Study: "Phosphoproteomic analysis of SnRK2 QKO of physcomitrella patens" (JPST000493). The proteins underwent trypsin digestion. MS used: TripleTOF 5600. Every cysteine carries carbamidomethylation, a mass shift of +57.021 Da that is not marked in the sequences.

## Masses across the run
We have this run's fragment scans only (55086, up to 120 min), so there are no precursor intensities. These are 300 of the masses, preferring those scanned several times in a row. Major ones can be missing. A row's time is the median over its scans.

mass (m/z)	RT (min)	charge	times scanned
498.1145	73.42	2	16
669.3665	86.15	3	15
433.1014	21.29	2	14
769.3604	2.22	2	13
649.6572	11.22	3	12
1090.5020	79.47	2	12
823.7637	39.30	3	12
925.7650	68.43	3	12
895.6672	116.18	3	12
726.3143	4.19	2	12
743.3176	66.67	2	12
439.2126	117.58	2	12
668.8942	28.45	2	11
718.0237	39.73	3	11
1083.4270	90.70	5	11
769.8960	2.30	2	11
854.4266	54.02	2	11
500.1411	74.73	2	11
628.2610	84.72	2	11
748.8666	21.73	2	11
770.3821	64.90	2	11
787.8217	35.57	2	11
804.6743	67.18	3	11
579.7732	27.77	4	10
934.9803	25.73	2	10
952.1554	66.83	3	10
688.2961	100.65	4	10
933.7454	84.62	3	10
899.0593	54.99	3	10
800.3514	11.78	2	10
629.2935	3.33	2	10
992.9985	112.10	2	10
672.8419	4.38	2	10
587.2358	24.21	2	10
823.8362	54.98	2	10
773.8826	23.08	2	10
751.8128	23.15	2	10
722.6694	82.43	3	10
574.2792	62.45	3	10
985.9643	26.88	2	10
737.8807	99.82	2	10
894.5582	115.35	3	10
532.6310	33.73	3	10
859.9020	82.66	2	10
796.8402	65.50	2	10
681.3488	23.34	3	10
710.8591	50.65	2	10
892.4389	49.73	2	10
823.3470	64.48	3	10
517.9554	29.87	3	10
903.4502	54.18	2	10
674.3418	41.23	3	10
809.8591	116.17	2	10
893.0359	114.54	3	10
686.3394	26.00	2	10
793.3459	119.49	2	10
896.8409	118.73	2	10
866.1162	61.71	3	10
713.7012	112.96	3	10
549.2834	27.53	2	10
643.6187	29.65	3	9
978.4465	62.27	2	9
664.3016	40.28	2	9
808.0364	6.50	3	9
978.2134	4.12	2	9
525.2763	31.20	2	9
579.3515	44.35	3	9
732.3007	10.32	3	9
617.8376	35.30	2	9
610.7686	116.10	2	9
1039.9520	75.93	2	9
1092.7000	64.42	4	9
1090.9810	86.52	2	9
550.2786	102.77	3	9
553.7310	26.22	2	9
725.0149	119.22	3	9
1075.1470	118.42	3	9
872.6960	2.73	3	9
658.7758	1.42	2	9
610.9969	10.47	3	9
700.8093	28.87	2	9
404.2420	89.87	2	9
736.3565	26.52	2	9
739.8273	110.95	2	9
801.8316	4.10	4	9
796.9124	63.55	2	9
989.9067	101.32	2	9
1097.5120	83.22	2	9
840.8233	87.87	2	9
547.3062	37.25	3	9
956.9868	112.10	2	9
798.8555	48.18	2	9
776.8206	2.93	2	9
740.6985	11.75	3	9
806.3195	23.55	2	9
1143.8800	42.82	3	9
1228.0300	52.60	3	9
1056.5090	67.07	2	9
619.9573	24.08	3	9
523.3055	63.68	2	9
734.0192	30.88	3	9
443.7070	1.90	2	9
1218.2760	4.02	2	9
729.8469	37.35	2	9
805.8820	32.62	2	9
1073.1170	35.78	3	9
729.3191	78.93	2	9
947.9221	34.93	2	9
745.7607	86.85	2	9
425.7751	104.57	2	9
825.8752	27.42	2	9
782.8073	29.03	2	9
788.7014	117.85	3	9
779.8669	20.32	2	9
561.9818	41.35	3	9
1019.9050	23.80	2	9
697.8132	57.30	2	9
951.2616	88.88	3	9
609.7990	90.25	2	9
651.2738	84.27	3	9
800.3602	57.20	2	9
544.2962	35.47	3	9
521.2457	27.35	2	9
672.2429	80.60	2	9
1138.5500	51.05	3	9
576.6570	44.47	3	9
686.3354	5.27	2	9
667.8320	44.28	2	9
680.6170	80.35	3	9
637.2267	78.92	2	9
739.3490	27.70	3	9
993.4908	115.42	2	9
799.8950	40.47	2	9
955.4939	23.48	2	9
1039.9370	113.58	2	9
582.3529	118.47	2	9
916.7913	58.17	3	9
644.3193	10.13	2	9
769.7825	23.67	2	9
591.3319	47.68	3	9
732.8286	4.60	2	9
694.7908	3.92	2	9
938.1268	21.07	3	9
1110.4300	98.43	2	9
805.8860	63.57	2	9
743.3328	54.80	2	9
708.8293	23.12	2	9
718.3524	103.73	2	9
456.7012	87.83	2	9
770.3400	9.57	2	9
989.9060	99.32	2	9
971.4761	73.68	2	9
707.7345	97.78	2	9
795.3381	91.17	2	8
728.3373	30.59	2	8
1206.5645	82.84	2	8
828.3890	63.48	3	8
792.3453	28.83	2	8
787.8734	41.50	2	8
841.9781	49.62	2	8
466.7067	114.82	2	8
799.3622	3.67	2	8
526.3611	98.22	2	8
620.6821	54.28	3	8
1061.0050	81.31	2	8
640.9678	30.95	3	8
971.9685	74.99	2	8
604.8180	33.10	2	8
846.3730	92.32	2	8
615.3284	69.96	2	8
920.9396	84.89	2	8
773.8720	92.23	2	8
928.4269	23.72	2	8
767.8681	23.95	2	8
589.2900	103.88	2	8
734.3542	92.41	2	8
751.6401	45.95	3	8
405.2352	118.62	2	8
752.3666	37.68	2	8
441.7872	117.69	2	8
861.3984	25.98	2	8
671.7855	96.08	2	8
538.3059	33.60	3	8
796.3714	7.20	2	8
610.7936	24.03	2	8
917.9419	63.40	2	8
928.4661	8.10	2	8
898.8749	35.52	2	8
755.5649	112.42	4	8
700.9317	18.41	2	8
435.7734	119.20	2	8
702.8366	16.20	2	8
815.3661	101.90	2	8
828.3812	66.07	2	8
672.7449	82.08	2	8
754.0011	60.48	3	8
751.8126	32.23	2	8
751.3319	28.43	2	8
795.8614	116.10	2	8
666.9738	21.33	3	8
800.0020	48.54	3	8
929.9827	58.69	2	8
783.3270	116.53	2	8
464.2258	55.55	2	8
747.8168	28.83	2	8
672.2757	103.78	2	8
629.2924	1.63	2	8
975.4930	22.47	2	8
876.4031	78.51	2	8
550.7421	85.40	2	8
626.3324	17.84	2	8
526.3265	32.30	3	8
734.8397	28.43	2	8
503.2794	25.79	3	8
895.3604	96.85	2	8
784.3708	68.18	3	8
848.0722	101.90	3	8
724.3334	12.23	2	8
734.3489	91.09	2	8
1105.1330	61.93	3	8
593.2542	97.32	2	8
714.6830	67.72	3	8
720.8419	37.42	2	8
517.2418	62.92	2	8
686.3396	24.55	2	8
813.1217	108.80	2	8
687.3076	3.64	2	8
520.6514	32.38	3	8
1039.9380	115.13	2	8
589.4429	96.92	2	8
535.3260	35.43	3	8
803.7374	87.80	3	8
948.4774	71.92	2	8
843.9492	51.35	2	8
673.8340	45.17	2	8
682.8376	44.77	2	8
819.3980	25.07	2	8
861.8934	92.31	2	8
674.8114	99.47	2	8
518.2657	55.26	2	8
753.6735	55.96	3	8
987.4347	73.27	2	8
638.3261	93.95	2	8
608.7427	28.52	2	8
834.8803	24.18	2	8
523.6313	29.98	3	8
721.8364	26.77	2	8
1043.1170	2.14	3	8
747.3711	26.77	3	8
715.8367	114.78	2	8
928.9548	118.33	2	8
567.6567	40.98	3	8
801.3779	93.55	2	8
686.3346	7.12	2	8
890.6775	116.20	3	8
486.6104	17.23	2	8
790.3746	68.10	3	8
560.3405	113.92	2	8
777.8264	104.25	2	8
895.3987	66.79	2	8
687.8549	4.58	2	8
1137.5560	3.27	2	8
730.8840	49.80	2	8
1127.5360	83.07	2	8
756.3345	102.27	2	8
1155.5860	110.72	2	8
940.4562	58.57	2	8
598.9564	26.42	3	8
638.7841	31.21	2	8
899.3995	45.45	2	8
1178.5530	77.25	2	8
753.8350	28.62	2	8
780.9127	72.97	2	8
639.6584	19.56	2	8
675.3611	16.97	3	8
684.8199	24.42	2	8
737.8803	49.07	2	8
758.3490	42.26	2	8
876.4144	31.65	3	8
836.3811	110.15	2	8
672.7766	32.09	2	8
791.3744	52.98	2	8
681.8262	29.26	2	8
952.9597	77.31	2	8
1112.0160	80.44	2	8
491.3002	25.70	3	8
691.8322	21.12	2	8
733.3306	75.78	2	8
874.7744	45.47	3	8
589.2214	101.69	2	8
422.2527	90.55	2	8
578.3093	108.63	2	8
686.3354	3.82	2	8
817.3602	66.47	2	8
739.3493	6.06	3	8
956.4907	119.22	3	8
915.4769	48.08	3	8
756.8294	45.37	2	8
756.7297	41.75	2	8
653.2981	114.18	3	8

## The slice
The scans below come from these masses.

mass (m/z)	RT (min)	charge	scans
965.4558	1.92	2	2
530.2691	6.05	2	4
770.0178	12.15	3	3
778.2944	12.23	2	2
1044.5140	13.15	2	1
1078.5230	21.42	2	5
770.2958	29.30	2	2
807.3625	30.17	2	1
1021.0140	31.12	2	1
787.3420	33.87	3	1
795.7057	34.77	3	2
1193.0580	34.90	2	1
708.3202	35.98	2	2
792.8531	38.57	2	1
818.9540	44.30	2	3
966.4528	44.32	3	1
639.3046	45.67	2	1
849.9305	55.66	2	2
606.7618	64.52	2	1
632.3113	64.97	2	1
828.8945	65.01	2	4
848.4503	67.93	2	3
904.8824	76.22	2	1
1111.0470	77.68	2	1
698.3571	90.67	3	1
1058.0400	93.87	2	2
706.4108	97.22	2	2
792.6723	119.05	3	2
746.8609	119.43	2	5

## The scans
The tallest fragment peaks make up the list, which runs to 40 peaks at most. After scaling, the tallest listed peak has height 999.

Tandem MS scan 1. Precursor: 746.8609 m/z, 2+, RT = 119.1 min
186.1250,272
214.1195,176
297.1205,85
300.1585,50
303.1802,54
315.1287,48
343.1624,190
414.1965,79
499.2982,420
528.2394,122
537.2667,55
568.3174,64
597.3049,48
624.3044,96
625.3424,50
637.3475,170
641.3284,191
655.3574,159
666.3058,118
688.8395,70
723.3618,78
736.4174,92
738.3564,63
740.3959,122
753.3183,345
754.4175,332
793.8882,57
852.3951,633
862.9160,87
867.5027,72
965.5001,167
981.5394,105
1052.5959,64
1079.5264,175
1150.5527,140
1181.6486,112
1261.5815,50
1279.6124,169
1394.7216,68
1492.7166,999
ID: NVEANIVSS[+79.9663]PVQR
Conf.: near certain, 99%
Other possibilities: none
Matched peaks:
- a2, 186.1250
- b2, 214.1195
- EAN-H2O internal, 297.1205
- VEA internal, 300.1585
- y2, 303.1802
- EAN internal, 315.1287
- b3, 343.1624
- b4, 414.1965
- y4, 499.2982
- b5, 528.2394
- y5-H3PO4, 568.3174
- b6-NH3, 624.3044
- b6, 641.3284
- y6-H3PO4, 655.3574
- y5, 666.3058
- b7-NH3, 723.3618
- prec-NH3++, 738.3564
- b7, 740.3959
- y6, 753.3183
- y7-H3PO4, 754.4175
- y7, 852.3951
- y8-H3PO4, 867.5027
- y8, 965.5001
- y9-H3PO4, 981.5394
- y10-H3PO4, 1052.5959
- y9, 1079.5264
- y10, 1150.5527
- y11-H3PO4, 1181.6486
- y11-H2O, 1261.5815
- y11, 1279.6124
- prec, 1492.7166

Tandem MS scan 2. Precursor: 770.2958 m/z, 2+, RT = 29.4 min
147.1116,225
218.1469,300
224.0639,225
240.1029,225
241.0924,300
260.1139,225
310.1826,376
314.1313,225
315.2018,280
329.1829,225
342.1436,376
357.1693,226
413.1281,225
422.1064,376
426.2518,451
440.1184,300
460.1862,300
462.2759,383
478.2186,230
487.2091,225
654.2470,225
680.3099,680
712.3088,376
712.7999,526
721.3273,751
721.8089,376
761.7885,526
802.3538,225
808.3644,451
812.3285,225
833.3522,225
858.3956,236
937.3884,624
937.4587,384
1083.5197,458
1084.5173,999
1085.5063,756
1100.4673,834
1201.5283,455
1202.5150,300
ID: S[+79.9663]GNTYEQAMMEAK
Conf.: near certain, 99%
Other possibilities: none
Matched peaks:
- y1, 147.1116
- y2, 218.1469
- b3-H3PO4, 241.0924
- y3-H2O, 329.1829
- b4-H3PO4, 342.1436
- b4-H2O, 422.1064
- b4, 440.1184
- EQAM internal, 460.1862
- y6, 680.3099
- prec-NH3++, 761.7885
- y7, 808.3644
- b8-H3PO4, 833.3522
- y8, 937.3884
- y9, 1100.4673
- y10, 1201.5283

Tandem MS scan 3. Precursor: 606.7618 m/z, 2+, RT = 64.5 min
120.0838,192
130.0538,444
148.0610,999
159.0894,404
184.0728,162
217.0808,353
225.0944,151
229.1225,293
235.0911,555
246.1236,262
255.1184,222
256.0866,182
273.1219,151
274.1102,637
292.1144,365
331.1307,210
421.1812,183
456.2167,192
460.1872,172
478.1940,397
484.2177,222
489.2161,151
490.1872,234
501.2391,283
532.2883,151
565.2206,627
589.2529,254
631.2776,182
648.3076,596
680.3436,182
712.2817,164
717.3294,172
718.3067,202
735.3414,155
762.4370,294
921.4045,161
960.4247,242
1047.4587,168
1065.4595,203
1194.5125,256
ID: LDTGNFSWGSE
Conf.: near certain, 99%
Other possibilities: none
Matched peaks:
- y1, 148.0610
- imm. W, 159.0894
- y2-H2O, 217.0808
- b2, 229.1225
- y2, 235.0911
- TGN internal, 273.1219
- y3, 292.1144
- y4-H2O, 460.1872
- y4, 478.1940
- b5, 501.2391
- y5, 565.2206
- b6-NH3, 631.2776
- b6, 648.3076
- y6, 712.2817
- b7-H2O, 717.3294
- b7-NH3, 718.3067
- b7, 735.3414
- b8, 921.4045
- b9-H2O, 960.4247
- b10-H2O, 1047.4587
- b10, 1065.4595

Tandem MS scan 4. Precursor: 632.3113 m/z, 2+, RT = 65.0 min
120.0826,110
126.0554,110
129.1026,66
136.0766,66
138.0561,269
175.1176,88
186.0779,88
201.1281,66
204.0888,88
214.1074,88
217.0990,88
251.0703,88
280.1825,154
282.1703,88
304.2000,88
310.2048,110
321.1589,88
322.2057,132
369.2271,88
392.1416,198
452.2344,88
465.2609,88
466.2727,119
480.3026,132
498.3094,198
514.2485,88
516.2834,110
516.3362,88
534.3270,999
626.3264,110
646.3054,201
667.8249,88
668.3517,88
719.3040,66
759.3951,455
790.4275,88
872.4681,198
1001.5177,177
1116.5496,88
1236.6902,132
ID: FDEIINELDR
Conf.: near certain, 99%
Other possibilities: none
Matched peaks:
- imm. F, 120.0826
- y1, 175.1176
- b3, 392.1416
- y4-H2O, 514.2485
- y5, 646.3054
- y6, 759.3951
- y7, 872.4681
- y8, 1001.5177
- y9, 1116.5496

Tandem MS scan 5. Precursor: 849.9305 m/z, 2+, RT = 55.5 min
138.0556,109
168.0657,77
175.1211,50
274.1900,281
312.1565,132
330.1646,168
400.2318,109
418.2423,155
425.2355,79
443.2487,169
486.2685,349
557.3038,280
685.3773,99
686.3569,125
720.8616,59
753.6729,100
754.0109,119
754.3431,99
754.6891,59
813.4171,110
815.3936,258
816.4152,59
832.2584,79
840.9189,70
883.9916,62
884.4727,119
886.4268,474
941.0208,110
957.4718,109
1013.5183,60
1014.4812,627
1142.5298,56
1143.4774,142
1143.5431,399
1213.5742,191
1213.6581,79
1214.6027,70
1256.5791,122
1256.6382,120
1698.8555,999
ID: ISELLEGAAEEAPDVR
Conf.: near certain, 99%
Other possibilities: none
Matched peaks:
- y1, 175.1211
- y2, 274.1900
- b3-H2O, 312.1565
- b3, 330.1646
- b4-H2O, 425.2355
- b4, 443.2487
- y4, 486.2685
- y5, 557.3038
- b6, 685.3773
- y6, 686.3569
- y7, 815.3936
- prec-H2O++, 840.9189
- b9, 884.4727
- y8, 886.4268
- y9, 957.4718
- b10, 1013.5183
- y10, 1014.4812
- y11, 1143.5431
- b12, 1213.5742
- prec, 1698.8555

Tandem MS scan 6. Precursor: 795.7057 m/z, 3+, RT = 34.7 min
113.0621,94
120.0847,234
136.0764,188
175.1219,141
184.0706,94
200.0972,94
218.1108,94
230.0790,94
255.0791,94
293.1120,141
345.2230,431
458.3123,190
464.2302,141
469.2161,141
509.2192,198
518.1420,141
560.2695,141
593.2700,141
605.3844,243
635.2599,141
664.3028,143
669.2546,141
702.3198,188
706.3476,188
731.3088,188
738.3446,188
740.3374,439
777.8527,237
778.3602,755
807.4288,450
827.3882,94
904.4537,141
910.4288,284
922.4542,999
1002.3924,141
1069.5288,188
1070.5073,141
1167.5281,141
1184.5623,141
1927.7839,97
ID: YTQALEGFYENFDSDFIGIR
Conf.: very likely, 90%
Other possibilities: none
Matched peaks:
- imm. Y, 136.0764
- y1, 175.1219
- YE internal, 293.1120
- y3, 345.2230
- y4, 458.3123
- b5-NH3, 560.2695
- y5, 605.3844
- b6, 706.3476
- y12++, 738.3446
- y7, 807.4288
- y8-H2O, 904.4537
- b8, 910.4288
- y8, 922.4542
- y9, 1069.5288
- b16, 1927.7839

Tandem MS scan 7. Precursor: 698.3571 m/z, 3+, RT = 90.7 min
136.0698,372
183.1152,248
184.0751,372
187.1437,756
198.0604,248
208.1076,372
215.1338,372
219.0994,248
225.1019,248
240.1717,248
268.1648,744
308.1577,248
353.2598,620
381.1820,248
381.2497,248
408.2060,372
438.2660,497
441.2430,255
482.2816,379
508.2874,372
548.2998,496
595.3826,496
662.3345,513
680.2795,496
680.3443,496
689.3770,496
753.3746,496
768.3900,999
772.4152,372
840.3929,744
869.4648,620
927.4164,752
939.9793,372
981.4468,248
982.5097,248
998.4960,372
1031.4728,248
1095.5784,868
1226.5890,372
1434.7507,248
ID: TLPGLIGGSADLASSNMTLM[+15.9949]K
Conf.: very likely, 85%
Other possibilities: TLPGLIGGSADLASSNM[+15.9949]TLMK, long shot, 5%
The doubt is over which residue is modified.
Matched peaks, taking the likeliest candidate:
- a2, 187.1437
- LPG internal, 268.1648
- LPGL internal, 381.2497
- y4, 508.2874
- b6, 595.3826
- y6, 753.3746
- y7, 840.3929
- y8, 927.4164
- y19++, 939.9793
- y9-NH3, 981.4468
- b11, 982.5097
- y11, 1226.5890

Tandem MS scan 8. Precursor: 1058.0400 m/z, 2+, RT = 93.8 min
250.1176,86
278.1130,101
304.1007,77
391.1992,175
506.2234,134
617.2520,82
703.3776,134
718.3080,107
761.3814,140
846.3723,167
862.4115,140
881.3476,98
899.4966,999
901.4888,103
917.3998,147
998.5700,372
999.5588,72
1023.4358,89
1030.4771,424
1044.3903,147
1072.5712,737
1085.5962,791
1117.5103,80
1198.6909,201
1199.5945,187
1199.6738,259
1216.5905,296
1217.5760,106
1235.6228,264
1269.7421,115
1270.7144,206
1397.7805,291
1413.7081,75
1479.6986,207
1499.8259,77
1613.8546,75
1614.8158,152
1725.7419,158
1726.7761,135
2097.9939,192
ID: GMDVVDTGAALSVPVGEATLGR
Conf.: very likely, 90%
Other possibilities: none
Matched peaks:
- b3, 304.1007
- b6, 617.2520
- y7, 703.3776
- b7, 718.3080
- b9, 846.3723
- y9, 899.4966
- b10, 917.3998
- y10, 998.5700
- b11, 1030.4771
- y11, 1085.5962
- b12, 1117.5103
- y12, 1198.6909
- b13, 1216.5905
- y15, 1397.7805
- y17, 1613.8546
Looks chimeric with: NYIDMDEYPITTELQDR, charge 2, m/z 1058.48; its peaks: b2 278.1130, b3 391.1992, b4 506.2234, y6 761.3814, y9 1072.5712, y10 1235.6228, y12 1479.6986

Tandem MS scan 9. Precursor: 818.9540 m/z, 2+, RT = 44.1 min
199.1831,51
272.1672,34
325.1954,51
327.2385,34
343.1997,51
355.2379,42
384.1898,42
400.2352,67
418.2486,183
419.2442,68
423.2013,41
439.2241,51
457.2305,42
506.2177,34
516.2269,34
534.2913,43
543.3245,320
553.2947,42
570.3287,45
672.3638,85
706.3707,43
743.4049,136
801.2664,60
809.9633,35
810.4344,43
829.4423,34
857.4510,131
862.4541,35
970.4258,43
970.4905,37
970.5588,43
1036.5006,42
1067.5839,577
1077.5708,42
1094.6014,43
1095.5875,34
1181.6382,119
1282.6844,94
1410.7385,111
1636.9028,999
ID: LIGATNPLNAEPGTIR
Conf.: near certain, 99%
Other possibilities: none
Matched peaks:
- a2, 199.1831
- a4, 327.2385
- IGAT internal, 343.1997
- b4, 355.2379
- ATNP internal, 384.1898
- y10++, 534.2913
- y5, 543.3245
- b6-NH3, 553.2947
- b6, 570.3287
- y6, 672.3638
- y7, 743.4049
- prec-H2O++, 809.9633
- prec-NH3++, 810.4344
- y8, 857.4510
- y10, 1067.5839
- b11-NH3, 1077.5708
- b11, 1094.6014
- y11, 1181.6382
- y12, 1282.6844
- y14, 1410.7385
- prec, 1636.9028

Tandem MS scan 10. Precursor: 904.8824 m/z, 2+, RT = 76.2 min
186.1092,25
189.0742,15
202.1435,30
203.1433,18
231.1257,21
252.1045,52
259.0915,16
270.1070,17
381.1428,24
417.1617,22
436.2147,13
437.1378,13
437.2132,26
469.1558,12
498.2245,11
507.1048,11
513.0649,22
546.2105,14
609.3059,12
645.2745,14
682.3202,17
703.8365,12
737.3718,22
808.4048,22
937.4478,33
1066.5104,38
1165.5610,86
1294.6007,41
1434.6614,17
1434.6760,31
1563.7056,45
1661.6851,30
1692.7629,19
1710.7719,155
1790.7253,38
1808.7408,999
ID: KHNRSGAADEVES[+79.9663]AEE
Conf.: very likely, 90%
Other possibilities: none
Matched peaks:
- y2-H2O, 259.0915
- y4-H3PO4, 417.1617
- y5-H3PO4, 546.2105
- y6-H3PO4, 645.2745
- b13-H3PO4++, 682.3202
- b9, 937.4478
- b10, 1066.5104
- b11, 1165.5610
- b12, 1294.6007
- b14-H3PO4, 1434.6760
- b15-H3PO4, 1563.7056
- b15, 1661.6851
- prec, 1808.7408

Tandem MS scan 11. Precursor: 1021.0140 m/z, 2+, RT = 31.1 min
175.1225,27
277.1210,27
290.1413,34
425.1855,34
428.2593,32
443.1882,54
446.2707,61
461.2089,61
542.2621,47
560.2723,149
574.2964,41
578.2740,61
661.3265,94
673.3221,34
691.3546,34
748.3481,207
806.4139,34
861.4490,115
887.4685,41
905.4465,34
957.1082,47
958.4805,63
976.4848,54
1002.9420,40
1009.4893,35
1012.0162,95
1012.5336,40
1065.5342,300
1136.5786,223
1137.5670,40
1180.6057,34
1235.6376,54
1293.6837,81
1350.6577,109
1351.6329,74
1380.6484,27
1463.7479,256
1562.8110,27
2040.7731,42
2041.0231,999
ID: EFTTVIDVAGFLSSGQVDR
Conf.: near certain, 99%
Other possibilities: none
Matched peaks:
- b2, 277.1210
- y2, 290.1413
- b4-H2O, 461.2089
- b5-H2O, 560.2723
- y5, 574.2964
- b5, 578.2740
- y6, 661.3265
- b6, 691.3546
- y7, 748.3481
- y8, 861.4490
- b8-H2O, 887.4685
- b8, 905.4465
- b9-H2O, 958.4805
- b9, 976.4848
- prec-H2O++, 1012.0162
- y10, 1065.5342
- y11, 1136.5786
- b11, 1180.6057
- y12, 1235.6376
- b12, 1293.6837
- y13, 1350.6577
- y14, 1463.7479
- y15, 1562.8110
- prec, 2041.0231

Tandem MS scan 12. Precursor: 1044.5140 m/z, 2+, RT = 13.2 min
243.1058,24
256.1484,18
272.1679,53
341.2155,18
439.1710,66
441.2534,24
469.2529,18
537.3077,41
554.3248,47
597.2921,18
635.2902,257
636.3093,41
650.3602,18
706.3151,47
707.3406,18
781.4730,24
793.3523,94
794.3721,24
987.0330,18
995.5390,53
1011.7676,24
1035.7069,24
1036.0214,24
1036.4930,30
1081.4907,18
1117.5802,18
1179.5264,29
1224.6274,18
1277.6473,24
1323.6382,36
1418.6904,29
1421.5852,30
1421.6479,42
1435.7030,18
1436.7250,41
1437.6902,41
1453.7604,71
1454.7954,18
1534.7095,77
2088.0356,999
ID: VVQNIINQNNSASAPVS[+79.9663]PR
Conf.: near certain, 99%
Other possibilities: none
Matched peaks:
- y2, 272.1679
- NII internal, 341.2155
- y3, 439.1710
- b4, 441.2534
- b5-NH3, 537.3077
- b5, 554.3248
- y5, 635.2902
- y6, 706.3151
- y7, 793.3523
- prec-H3PO4++, 995.5390
- prec-NH3++, 1036.0214
- y11, 1179.5264
- b11, 1224.6274
- b12-H2O, 1277.6473
- y13-H3PO4, 1323.6382
- b14-H2O, 1435.7030
- b14-NH3, 1436.7250
- b14, 1453.7604
- y14, 1534.7095

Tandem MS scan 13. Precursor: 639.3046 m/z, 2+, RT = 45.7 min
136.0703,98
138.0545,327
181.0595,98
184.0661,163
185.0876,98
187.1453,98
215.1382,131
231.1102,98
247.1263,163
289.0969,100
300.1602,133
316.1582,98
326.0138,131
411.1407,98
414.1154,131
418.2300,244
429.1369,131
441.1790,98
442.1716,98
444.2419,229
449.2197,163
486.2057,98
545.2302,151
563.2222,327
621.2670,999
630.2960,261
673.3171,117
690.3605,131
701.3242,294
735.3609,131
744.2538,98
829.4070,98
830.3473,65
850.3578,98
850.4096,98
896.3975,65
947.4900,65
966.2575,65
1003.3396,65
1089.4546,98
ID: GELQCIGATTLD
Conf.: toss-up, 50%
Other possibilities: GELQCIGATTID, toss-up, 50%
Mass alone cannot separate the I and L versions.
Matched peaks, taking the likeliest candidate:
- y2, 247.1263
- y4, 449.2197
- prec-H2O++, 630.2960
- y7, 690.3605
- b6, 701.3242

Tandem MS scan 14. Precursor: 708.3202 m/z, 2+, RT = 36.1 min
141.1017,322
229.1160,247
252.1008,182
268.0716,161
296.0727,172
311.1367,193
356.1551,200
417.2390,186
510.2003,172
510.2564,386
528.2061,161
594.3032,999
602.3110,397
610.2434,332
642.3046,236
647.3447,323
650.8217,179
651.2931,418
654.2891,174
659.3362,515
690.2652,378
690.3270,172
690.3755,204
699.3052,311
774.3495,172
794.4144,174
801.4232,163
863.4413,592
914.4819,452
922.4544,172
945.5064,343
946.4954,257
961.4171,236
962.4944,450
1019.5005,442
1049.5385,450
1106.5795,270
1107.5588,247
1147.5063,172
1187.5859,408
ID: NPGSVS[+79.9663]FNSLASR
Conf.: near certain, 99%
Other possibilities: none
Matched peaks:
- b3-NH3, 252.1008
- b4, 356.1551
- y12-H3PO4++, 602.3110
- y6, 647.3447
- y12++, 651.2931
- prec-H3PO4++, 659.3362
- prec-H2O++, 699.3052
- y7, 794.4144
- y8-H3PO4, 863.4413
- y8, 961.4171
- y9-H3PO4, 962.4944
- y10-H3PO4, 1049.5385
- y10, 1147.5063

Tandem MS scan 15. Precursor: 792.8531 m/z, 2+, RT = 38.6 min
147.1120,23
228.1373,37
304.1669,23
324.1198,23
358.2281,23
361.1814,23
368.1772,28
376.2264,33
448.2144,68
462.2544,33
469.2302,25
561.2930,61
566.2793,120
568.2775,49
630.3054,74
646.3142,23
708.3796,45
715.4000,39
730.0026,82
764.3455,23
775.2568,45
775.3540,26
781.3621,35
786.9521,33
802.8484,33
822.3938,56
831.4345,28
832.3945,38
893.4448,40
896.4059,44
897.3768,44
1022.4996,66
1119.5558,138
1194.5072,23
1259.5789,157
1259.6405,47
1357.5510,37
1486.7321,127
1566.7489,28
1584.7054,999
ID: VQAS[+79.9663]PEANFLSGER
Conf.: near certain, 99%
Other possibilities: none
Matched peaks:
- b2, 228.1373
- y2, 304.1669
- y3, 361.1814
- y4, 448.2144
- y5, 561.2930
- y12-H3PO4++, 630.3054
- y6, 708.3796
- y8, 893.4448
- y9, 1022.4996
- y10, 1119.5558
- y12-H3PO4, 1259.5789

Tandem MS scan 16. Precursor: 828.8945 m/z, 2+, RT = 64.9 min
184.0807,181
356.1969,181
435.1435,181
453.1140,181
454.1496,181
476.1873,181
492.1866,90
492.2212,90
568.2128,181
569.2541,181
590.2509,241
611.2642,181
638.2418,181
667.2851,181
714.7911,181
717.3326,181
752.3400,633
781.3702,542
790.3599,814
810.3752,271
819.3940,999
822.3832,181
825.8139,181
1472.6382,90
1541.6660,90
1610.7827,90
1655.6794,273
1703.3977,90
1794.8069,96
ID: no reliable match

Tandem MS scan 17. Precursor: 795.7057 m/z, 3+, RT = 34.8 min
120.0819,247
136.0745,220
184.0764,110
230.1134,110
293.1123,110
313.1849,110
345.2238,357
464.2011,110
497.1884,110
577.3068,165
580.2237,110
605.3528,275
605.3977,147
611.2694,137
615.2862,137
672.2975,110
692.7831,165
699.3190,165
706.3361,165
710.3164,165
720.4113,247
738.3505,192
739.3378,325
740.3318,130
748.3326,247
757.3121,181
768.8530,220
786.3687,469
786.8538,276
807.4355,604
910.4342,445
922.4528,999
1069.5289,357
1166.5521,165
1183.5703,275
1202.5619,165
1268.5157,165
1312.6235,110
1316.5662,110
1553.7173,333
Same precursor as scan 6 and at about the same time. Shared peaks include that scan's b6, b8, y3, y7, y8, y9 and y12++.
ID: YTQALEGFYENFDSDFIGIR
Conf.: near certain, 99%
Other possibilities: none
Matched peaks:
- imm. F, 120.0819
- imm. Y, 136.0745
- TQ internal, 230.1134
- YE internal, 293.1123
- QAL internal, 313.1849
- y3, 345.2238
- b5, 577.3068
- b6, 706.3361
- y6, 720.4113
- y12++, 738.3505
- y7, 807.4355
- b8, 910.4342
- y8, 922.4528
- y9, 1069.5289
- y10-NH3, 1166.5521
- y10, 1183.5703
- y11, 1312.6235
- b11, 1316.5662

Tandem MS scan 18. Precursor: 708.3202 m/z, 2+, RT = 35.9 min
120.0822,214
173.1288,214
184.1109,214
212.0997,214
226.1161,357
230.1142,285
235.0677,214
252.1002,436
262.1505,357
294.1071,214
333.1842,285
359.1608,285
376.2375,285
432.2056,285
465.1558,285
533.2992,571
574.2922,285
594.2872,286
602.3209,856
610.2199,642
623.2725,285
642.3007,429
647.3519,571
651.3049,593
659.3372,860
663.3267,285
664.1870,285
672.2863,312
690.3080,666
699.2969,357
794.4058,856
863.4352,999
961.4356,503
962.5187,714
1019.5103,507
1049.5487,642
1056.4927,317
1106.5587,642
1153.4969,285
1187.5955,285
Same precursor as scan 14 and at about the same time. Recurring here: that scan's y6, y7 and y12++.
ID: NPGSVS[+79.9663]FNSLASR
Conf.: very likely, 90%
Other possibilities: NPGS[+79.9663]VSFNSLASR, long shot, 5%
The doubt is over which residue is modified.
Matched peaks, taking the likeliest candidate:
- imm. F, 120.0822
- a2, 184.1109
- b2, 212.0997
- b3-NH3, 252.1002
- y2, 262.1505
- y3, 333.1842
- y5, 533.2992
- y12-H3PO4++, 602.3209
- y12-H2O++, 642.3007
- y6, 647.3519
- y12++, 651.3049
- prec-H3PO4++, 659.3372
- prec-H2O++, 699.2969
- y7, 794.4058
- y8-H3PO4, 863.4352
- y9-H3PO4, 962.5187
- y10-H3PO4, 1049.5487
- b11-H3PO4, 1056.4927
- y11-H3PO4, 1106.5587

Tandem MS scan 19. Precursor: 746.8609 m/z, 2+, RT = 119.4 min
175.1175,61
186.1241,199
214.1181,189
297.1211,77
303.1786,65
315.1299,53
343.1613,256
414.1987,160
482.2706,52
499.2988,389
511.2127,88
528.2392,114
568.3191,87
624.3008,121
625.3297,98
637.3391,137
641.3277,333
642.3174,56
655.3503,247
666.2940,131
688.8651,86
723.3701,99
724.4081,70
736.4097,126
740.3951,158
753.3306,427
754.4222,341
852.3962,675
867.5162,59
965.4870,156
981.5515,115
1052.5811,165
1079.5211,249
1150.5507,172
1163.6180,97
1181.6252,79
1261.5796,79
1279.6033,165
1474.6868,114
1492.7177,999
The same precursor as scan 1 and at about the same time. Recurring here: scan 1's y4, y5, y6, y7, y8, y9, y10 and y11.
ID: NVEANIVSS[+79.9663]PVQR
Conf.: near certain, 99%
Other possibilities: none
Matched peaks:
- y1, 175.1175
- a2, 186.1241
- b2, 214.1181
- EAN-H2O internal, 297.1211
- y2, 303.1786
- EAN internal, 315.1299
- b3, 343.1613
- b4, 414.1987
- y4-NH3, 482.2706
- y4, 499.2988
- b5-NH3, 511.2127
- b5, 528.2392
- y5-H3PO4, 568.3191
- b6-NH3, 624.3008
- b6, 641.3277
- y6-H3PO4, 655.3503
- y5, 666.2940
- b7-NH3, 723.3701
- b7, 740.3951
- y6, 753.3306
- y7-H3PO4, 754.4222
- y7, 852.3962
- y8-H3PO4, 867.5162
- y8, 965.4870
- y9-H3PO4, 981.5515
- y10-H3PO4, 1052.5811
- y9, 1079.5211
- y10, 1150.5507
- y11-H3PO4, 1181.6252
- y11-H2O, 1261.5796
- y11, 1279.6033
- prec, 1492.7177

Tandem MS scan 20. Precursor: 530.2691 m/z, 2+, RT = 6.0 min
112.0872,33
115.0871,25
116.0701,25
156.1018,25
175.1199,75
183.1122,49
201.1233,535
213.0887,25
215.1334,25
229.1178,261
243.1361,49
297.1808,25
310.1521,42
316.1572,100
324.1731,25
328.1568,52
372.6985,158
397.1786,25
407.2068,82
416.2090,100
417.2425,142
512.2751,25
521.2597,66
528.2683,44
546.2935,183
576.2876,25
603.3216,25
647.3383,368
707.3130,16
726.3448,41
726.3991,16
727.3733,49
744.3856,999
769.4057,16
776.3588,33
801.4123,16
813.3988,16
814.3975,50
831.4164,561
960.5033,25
ID: DLSPTELER
Conf.: near certain, 99%
Other possibilities: none
Matched peaks:
- imm. R-NH3, 112.0872
- y1, 175.1199
- a2, 201.1233
- b2, 229.1178
- EL internal, 243.1361
- y5++, 324.1731
- y6++, 372.6985
- y7-H2O++, 407.2068
- y7++, 416.2090
- y3, 417.2425
- prec-H2O++, 521.2597
- y4-H2O, 528.2683
- y4, 546.2935
- y5, 647.3383
- y6-NH3, 727.3733
- y6, 744.3856
- y7-H2O, 813.3988
- y7-NH3, 814.3975
- y7, 831.4164

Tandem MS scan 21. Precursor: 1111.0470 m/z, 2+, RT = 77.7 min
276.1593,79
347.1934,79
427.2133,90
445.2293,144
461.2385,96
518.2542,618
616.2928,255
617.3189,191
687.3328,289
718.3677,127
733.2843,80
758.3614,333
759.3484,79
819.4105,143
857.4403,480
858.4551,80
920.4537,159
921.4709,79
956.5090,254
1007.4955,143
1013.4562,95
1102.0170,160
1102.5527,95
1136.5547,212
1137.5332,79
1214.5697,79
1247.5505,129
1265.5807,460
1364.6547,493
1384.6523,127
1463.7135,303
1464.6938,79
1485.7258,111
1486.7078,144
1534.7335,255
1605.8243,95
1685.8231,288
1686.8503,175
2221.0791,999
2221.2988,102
ID: [+42.0106]-TSITNGAAVVEESTTTVGNAEK
Conf.: near certain, 99%
Other possibilities: none
Matched peaks:
- y2, 276.1593
- y3, 347.1934
- b4-H2O, 427.2133
- b4, 445.2293
- y4, 461.2385
- y5, 518.2542
- b6, 616.2928
- y6, 617.3189
- b7, 687.3328
- y7, 718.3677
- b8, 758.3614
- y8, 819.4105
- b9, 857.4403
- y9, 920.4537
- b10, 956.5090
- y10, 1007.4955
- prec-NH3++, 1102.5527
- y11, 1136.5547
- b12, 1214.5697
- y12-H2O, 1247.5505
- y12, 1265.5807
- y13, 1364.6547
- b14-H2O, 1384.6523
- y14, 1463.7135
- b15-H2O, 1485.7258
- b15-NH3, 1486.7078
- y15, 1534.7335
- y16, 1605.8243
- b17-H2O, 1685.8231
- prec, 2221.0791

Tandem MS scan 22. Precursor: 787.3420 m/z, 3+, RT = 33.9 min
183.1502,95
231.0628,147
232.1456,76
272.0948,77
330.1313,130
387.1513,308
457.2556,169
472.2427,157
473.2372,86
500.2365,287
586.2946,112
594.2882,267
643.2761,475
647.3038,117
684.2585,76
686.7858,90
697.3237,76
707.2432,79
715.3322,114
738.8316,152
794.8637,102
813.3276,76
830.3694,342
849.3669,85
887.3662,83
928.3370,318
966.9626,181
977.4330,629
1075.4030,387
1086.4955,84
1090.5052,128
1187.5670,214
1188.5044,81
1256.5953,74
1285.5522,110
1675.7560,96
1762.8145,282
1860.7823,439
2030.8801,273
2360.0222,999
ID: DDVGISSGS[+79.9663]GTRGELGDMAEQAK
Conf.: toss-up, 50%
Other possibilities: DDVGISSGSGT[+79.9663]RGELGDMAEQAK, long shot, 25%; DDVGISS[+79.9663]GSGTRGELGDMAEQAK, long shot, 10%
The doubt is over which residue is modified.
Matched peaks, taking the likeliest candidate:
- b2, 231.0628
- b3, 330.1313
- b4, 387.1513
- a5, 472.2427
- b5, 500.2365
- y16-H3PO4++, 794.8637
- y8, 849.3669
- y17++, 887.3662
- y20-H3PO4++, 966.9626
- y17-H3PO4, 1675.7560
- y18-H3PO4, 1762.8145
- y18, 1860.7823
- y20, 2030.8801
- prec, 2360.0222

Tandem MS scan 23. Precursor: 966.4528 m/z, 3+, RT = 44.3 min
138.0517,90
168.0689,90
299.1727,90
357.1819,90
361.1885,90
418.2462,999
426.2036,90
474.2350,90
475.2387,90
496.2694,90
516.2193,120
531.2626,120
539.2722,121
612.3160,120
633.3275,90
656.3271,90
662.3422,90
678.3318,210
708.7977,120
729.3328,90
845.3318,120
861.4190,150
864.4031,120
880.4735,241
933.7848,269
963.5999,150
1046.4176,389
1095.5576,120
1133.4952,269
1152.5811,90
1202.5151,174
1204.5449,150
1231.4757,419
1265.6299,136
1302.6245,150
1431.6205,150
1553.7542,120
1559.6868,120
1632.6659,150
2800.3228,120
ID: RPGDLQNVSQGLGGSSLGQSNS[+79.9663]FGGGQGR
Conf.: very likely, 85%
Other possibilities: RPGDLQNVSQGLGGSSLGQS[+79.9663]NSFGGGQGR, long shot, 5%
The doubt is over which residue is modified.
Matched peaks, taking the likeliest candidate:
- QGL internal, 299.1727
- b4, 426.2036
- y5, 474.2350
- b9-H2O++, 475.2387
- y6, 531.2626
- b10-H2O++, 539.2722
- b12++, 633.3275
- y7, 678.3318
- y8, 845.3318
- b8, 880.4735
- prec-H3PO4+++, 933.7848
- y10, 1046.4176
- b10, 1095.5576
- y12-H3PO4, 1133.4952
- b11, 1152.5811
- y12, 1231.4757
- y14, 1431.6205
- b16, 1553.7542
- y17, 1632.6659

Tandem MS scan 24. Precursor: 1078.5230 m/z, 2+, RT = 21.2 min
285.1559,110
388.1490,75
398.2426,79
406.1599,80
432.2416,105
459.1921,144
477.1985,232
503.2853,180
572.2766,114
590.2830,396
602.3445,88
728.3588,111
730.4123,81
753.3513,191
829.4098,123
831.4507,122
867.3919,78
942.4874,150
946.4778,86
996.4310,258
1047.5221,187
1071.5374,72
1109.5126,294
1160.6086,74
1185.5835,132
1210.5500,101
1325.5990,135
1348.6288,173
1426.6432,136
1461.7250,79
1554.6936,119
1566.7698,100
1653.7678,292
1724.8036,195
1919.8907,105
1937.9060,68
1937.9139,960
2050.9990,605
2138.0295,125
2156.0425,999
ID: EFEAIYNELTDTQVANVIS
Conf.: near certain, 99%
Other possibilities: none
Matched peaks:
- VAN internal, 285.1559
- b3-H2O, 388.1490
- ANVI internal, 398.2426
- b3, 406.1599
- y4, 432.2416
- b4-H2O, 459.1921
- b4, 477.1985
- y5, 503.2853
- b5-H2O, 572.2766
- b5, 590.2830
- y6, 602.3445
- y7, 730.4123
- b6, 753.3513
- y8, 831.4507
- b7, 867.3919
- y9, 946.4778
- b8, 996.4310
- y10, 1047.5221
- b9, 1109.5126
- y11, 1160.6086
- b10, 1210.5500
- b11, 1325.5990
- b12, 1426.6432
- b13, 1554.6936
- y14, 1566.7698
- b14, 1653.7678
- b15, 1724.8036
- b17-H2O, 1919.8907
- b17, 1937.9139
- b18, 2050.9990
- prec, 2156.0425

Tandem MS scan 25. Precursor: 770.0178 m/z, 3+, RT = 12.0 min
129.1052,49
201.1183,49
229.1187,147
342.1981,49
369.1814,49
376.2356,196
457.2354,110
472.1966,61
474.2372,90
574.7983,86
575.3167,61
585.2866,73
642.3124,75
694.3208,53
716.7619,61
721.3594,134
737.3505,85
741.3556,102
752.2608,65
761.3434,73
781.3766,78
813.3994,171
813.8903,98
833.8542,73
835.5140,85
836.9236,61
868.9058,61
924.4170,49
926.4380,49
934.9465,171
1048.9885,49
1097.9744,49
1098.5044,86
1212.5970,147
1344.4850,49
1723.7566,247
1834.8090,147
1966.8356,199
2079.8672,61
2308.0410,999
ID: IDIDQGSLSS[+79.9663]PRGPSQNM[+15.9949]GPR
Conf.: likely, 65%
Other possibilities: IDIDQGSLS[+79.9663]SPRGPSQNM[+15.9949]GPR, long shot, 15%; IDIDQGSLSSPRGPS[+79.9663]QNM[+15.9949]GPR, long shot, 5%
The doubt is over which residue is modified.
Matched peaks, taking the likeliest candidate:
- b2, 229.1187
- b3, 342.1981
- b4, 457.2354
- b5, 585.2866
- b6, 642.3124
- prec-H3PO4+++, 737.3505
- y14-H3PO4++, 741.3556
- y16-H3PO4++, 813.3994
- y18-H3PO4++, 934.9465
- y20-H3PO4++, 1048.9885
- y20++, 1097.9744
- y10-NH3, 1098.5044
- y11, 1212.5970
- y16, 1723.7566
- y17-NH3, 1834.8090
- y18, 1966.8356
- prec, 2308.0410

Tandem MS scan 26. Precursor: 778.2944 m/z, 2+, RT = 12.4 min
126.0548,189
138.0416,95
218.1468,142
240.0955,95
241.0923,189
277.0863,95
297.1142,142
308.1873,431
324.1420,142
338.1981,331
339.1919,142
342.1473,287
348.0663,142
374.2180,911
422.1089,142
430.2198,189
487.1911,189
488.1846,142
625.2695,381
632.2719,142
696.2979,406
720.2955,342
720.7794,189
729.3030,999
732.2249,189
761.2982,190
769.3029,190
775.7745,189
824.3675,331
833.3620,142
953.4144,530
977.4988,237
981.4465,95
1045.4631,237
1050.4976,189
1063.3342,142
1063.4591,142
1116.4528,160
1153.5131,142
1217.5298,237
Relative to scan 2, the neutral mass is about 16.00 Da heavier. The peaks in common include that scan's y2. Shifted by that mass: scan 2's y6 to 696.2979, y7 to 824.3675, y9 to 1116.4528, y10 to 1217.5298.
ID: S[+79.9663]GNTYEQAMM[+15.9949]EAK
Conf.: likely, 70%
Other possibilities: S[+79.9663]GNTYEQAM[+15.9949]MEAK, long shot, 25%
The doubt is over which residue is modified.
Matched peaks, taking the likeliest candidate:
- y2, 218.1468
- b3-H3PO4, 241.0923
- M[+15.9949]E internal, 277.0863
- b4-H3PO4, 342.1473
- b4-H2O, 422.1089
- y5, 625.2695
- y6, 696.2979
- prec-H3PO4++, 729.3030
- b6, 732.2249
- prec-H2O++, 769.3029
- y7, 824.3675
- y8, 953.4144
- y9, 1116.4528
- y10, 1217.5298

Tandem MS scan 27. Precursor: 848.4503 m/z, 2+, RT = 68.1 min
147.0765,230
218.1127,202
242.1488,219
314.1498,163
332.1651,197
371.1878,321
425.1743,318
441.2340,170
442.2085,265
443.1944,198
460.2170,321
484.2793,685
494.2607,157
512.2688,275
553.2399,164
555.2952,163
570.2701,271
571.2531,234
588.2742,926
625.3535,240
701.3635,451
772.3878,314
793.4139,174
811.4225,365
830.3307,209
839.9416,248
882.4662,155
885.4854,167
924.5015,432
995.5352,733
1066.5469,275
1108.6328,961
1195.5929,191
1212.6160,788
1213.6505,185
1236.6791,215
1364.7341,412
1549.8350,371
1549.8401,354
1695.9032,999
ID: IGALEPTELAIQQNAQ
Conf.: near certain, 99%
Other possibilities: none
Matched peaks:
- y1, 147.0765
- y2, 218.1127
- b3, 242.1488
- LEPT internal, 441.2340
- y4-NH3, 443.1944
- y4, 460.2170
- b5, 484.2793
- PTELA internal, 512.2688
- y5-NH3, 571.2531
- y5, 588.2742
- PTELAI internal, 625.3535
- y6, 701.3635
- y7, 772.3878
- b8-H2O, 793.4139
- b8, 811.4225
- prec-NH3++, 839.9416
- y8, 885.4854
- b9, 924.5015
- b10, 995.5352
- b11, 1108.6328
- y11-NH3, 1195.5929
- y11, 1212.6160
- b12, 1236.6791
- b13, 1364.7341
- b15, 1549.8350
- prec, 1695.9032

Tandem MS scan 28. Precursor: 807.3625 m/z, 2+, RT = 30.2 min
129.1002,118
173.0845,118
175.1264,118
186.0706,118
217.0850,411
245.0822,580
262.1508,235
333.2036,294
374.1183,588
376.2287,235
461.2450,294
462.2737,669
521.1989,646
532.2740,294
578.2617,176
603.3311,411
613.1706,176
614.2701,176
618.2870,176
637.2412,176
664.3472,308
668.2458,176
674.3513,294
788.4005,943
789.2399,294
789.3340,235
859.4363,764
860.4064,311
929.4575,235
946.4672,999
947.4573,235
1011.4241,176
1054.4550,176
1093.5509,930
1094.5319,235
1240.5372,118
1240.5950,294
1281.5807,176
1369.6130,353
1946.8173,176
ID: DEEFFSANAAAQASR
Conf.: near certain, 99%
Other possibilities: none
Matched peaks:
- a2, 217.0850
- y2, 262.1508
- b3, 374.1183
- y4, 461.2450
- y5, 532.2740
- y6, 603.3311
- b5, 668.2458
- y7, 674.3513
- y8, 788.4005
- y9, 859.4363
- y10-NH3, 929.4575
- y10, 946.4672
- b9, 1011.4241
- y11, 1093.5509
- y12, 1240.5950

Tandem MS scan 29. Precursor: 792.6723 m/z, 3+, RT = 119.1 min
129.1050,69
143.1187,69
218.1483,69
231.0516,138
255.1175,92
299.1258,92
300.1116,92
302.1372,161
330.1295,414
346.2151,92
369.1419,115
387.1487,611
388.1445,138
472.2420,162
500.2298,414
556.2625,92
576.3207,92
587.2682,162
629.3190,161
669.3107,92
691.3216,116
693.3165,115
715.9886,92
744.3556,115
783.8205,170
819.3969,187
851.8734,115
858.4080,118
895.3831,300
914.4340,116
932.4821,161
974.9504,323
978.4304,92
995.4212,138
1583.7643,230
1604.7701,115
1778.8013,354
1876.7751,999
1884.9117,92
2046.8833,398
ID: DDVGISSGS[+79.9663]GTRGELGDM[+15.9949]AEQAK
Conf.: toss-up, 45%
Other possibilities: DDVGISSGSGT[+79.9663]RGELGDM[+15.9949]AEQAK, long shot, 25%; DDVGISS[+79.9663]GSGTRGELGDM[+15.9949]AEQAK, long shot, 20%
The doubt is over which residue is modified.
Matched peaks, taking the likeliest candidate:
- y2, 218.1483
- a3, 302.1372
- b3, 330.1295
- y3, 346.2151
- b4-H2O, 369.1419
- b4, 387.1487
- a5, 472.2420
- b5, 500.2298
- b6, 587.2682
- y6, 693.3165
- y21+++, 715.9886
- y7-CH4SO, 744.3556
- y16++, 851.8734
- y17++, 895.3831
- y20-H3PO4++, 974.9504
- y19++, 995.4212
- y18-H3PO4, 1778.8013
- y18, 1876.7751
- y20, 2046.8833

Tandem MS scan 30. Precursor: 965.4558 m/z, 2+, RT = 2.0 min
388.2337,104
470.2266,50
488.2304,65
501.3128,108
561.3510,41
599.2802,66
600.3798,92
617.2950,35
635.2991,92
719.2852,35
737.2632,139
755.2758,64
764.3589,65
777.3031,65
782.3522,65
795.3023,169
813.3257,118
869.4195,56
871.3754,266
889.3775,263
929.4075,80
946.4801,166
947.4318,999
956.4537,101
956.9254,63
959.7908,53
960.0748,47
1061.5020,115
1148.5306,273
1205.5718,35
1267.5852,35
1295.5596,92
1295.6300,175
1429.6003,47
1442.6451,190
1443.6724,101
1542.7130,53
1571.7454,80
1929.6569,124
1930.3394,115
ID: SGLTEFFSDCGEVLNVR
Conf.: near certain, 99%
Other possibilities: none
Matched peaks:
- y3, 388.2337
- b5-H2O, 470.2266
- b5, 488.2304
- y4, 501.3128
- y5, 600.3798
- b6-H2O, 617.2950
- b6, 635.2991
- b7-H2O, 764.3589
- b8, 869.4195
- y8, 946.4801
- prec-H2O++, 956.4537
- prec-NH3++, 956.9254
- y9, 1061.5020
- y10, 1148.5306
- y11, 1295.6300
- b13, 1429.6003
- y12, 1442.6451
- y13, 1571.7454

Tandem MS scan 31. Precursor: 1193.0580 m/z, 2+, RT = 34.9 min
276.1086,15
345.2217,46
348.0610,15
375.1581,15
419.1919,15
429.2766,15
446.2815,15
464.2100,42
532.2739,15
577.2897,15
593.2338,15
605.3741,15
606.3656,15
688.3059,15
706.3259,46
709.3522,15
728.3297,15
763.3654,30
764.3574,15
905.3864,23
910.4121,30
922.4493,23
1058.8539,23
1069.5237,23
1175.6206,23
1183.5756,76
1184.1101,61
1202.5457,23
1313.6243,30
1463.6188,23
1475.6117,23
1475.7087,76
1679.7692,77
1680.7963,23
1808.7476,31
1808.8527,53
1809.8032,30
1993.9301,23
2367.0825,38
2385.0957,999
The same neutral mass as scan 6, in a different charge state and at about the same time. Recurring here: scan 6's b8, y3, y5, y8 and y9.
ID: YTQALEGFYENFDSDFIGIR
Conf.: near certain, 99%
Other possibilities: none
Matched peaks:
- y3, 345.2217
- b3-H2O, 375.1581
- b4, 464.2100
- b5, 577.2897
- y5, 605.3741
- b6, 706.3259
- b7, 763.3654
- b8, 910.4121
- y8, 922.4493
- y9, 1069.5237
- y10, 1183.5756
- b10, 1202.5457
- b12, 1463.6188
- y12, 1475.7087
- y14, 1679.7692
- prec, 2385.0957

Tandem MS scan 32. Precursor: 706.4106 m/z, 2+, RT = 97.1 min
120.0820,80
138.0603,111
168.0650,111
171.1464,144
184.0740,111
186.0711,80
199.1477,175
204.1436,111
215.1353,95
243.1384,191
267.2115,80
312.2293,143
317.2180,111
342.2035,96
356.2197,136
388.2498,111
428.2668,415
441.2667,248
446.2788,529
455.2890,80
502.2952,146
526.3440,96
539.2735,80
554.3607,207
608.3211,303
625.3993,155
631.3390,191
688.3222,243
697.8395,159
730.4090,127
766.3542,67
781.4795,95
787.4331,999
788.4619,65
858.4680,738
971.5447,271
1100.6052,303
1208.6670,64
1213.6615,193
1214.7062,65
ID: VVLELAGVENALGK
Conf.: near certain, 99%
Other possibilities: none
Matched peaks:
- a2, 171.1464
- b2, 199.1477
- b3, 312.2293
- y3, 317.2180
- VLE internal, 342.2035
- LEL internal, 356.2197
- y4, 388.2498
- b4, 441.2667
- VLEL internal, 455.2890
- y5, 502.2952
- b5, 554.3607
- b6, 625.3993
- y6, 631.3390
- y7, 730.4090
- b8, 781.4795
- y8, 787.4331
- y9, 858.4680
- y10, 971.5447
- y11, 1100.6052
- b12, 1208.6670
- y12, 1213.6615

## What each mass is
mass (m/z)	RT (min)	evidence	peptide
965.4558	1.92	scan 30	SGLTEFFSDCGEVLNVR
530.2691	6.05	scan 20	DLSPTELER
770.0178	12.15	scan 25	IDIDQGSLSS[+79.9663]PRGPSQNM[+15.9949]GPR (site uncertain)
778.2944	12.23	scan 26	S[+79.9663]GNTYEQAMM[+15.9949]EAK (site uncertain)
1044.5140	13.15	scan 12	VVQNIINQNNSASAPVS[+79.9663]PR
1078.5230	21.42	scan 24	EFEAIYNELTDTQVANVIS
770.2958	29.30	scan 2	S[+79.9663]GNTYEQAMMEAK
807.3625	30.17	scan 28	DEEFFSANAAAQASR
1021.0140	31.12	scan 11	EFTTVIDVAGFLSSGQVDR
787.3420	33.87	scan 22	DDVGISSGS[+79.9663]GTRGELGDMAEQAK (site uncertain)
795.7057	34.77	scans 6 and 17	YTQALEGFYENFDSDFIGIR
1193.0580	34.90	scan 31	YTQALEGFYENFDSDFIGIR
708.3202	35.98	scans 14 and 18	NPGSVS[+79.9663]FNSLASR
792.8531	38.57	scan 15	VQAS[+79.9663]PEANFLSGER
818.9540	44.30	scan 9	LIGATNPLNAEPGTIR
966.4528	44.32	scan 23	RPGDLQNVSQGLGGSSLGQSNS[+79.9663]FGGGQGR (site uncertain)
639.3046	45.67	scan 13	GELQCIGATTLD (I or L uncertain)
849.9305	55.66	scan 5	ISELLEGAAEEAPDVR
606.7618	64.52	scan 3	LDTGNFSWGSE
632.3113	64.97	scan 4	FDEIINELDR
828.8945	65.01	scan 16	not assigned
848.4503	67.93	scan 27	IGALEPTELAIQQNAQ
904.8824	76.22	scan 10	KHNRSGAADEVES[+79.9663]AEE
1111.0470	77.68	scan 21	[+42.0106]-TSITNGAAVVEESTTTVGNAEK
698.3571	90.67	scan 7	TLPGLIGGSADLASSNMTLM[+15.9949]K (site uncertain)
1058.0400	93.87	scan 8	GMDVVDTGAALSVPVGEATLGR
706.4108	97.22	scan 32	VVLELAGVENALGK
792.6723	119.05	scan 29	DDVGISSGS[+79.9663]GTRGELGDM[+15.9949]AEQAK (site uncertain)
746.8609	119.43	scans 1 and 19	NVEANIVSS[+79.9663]PVQR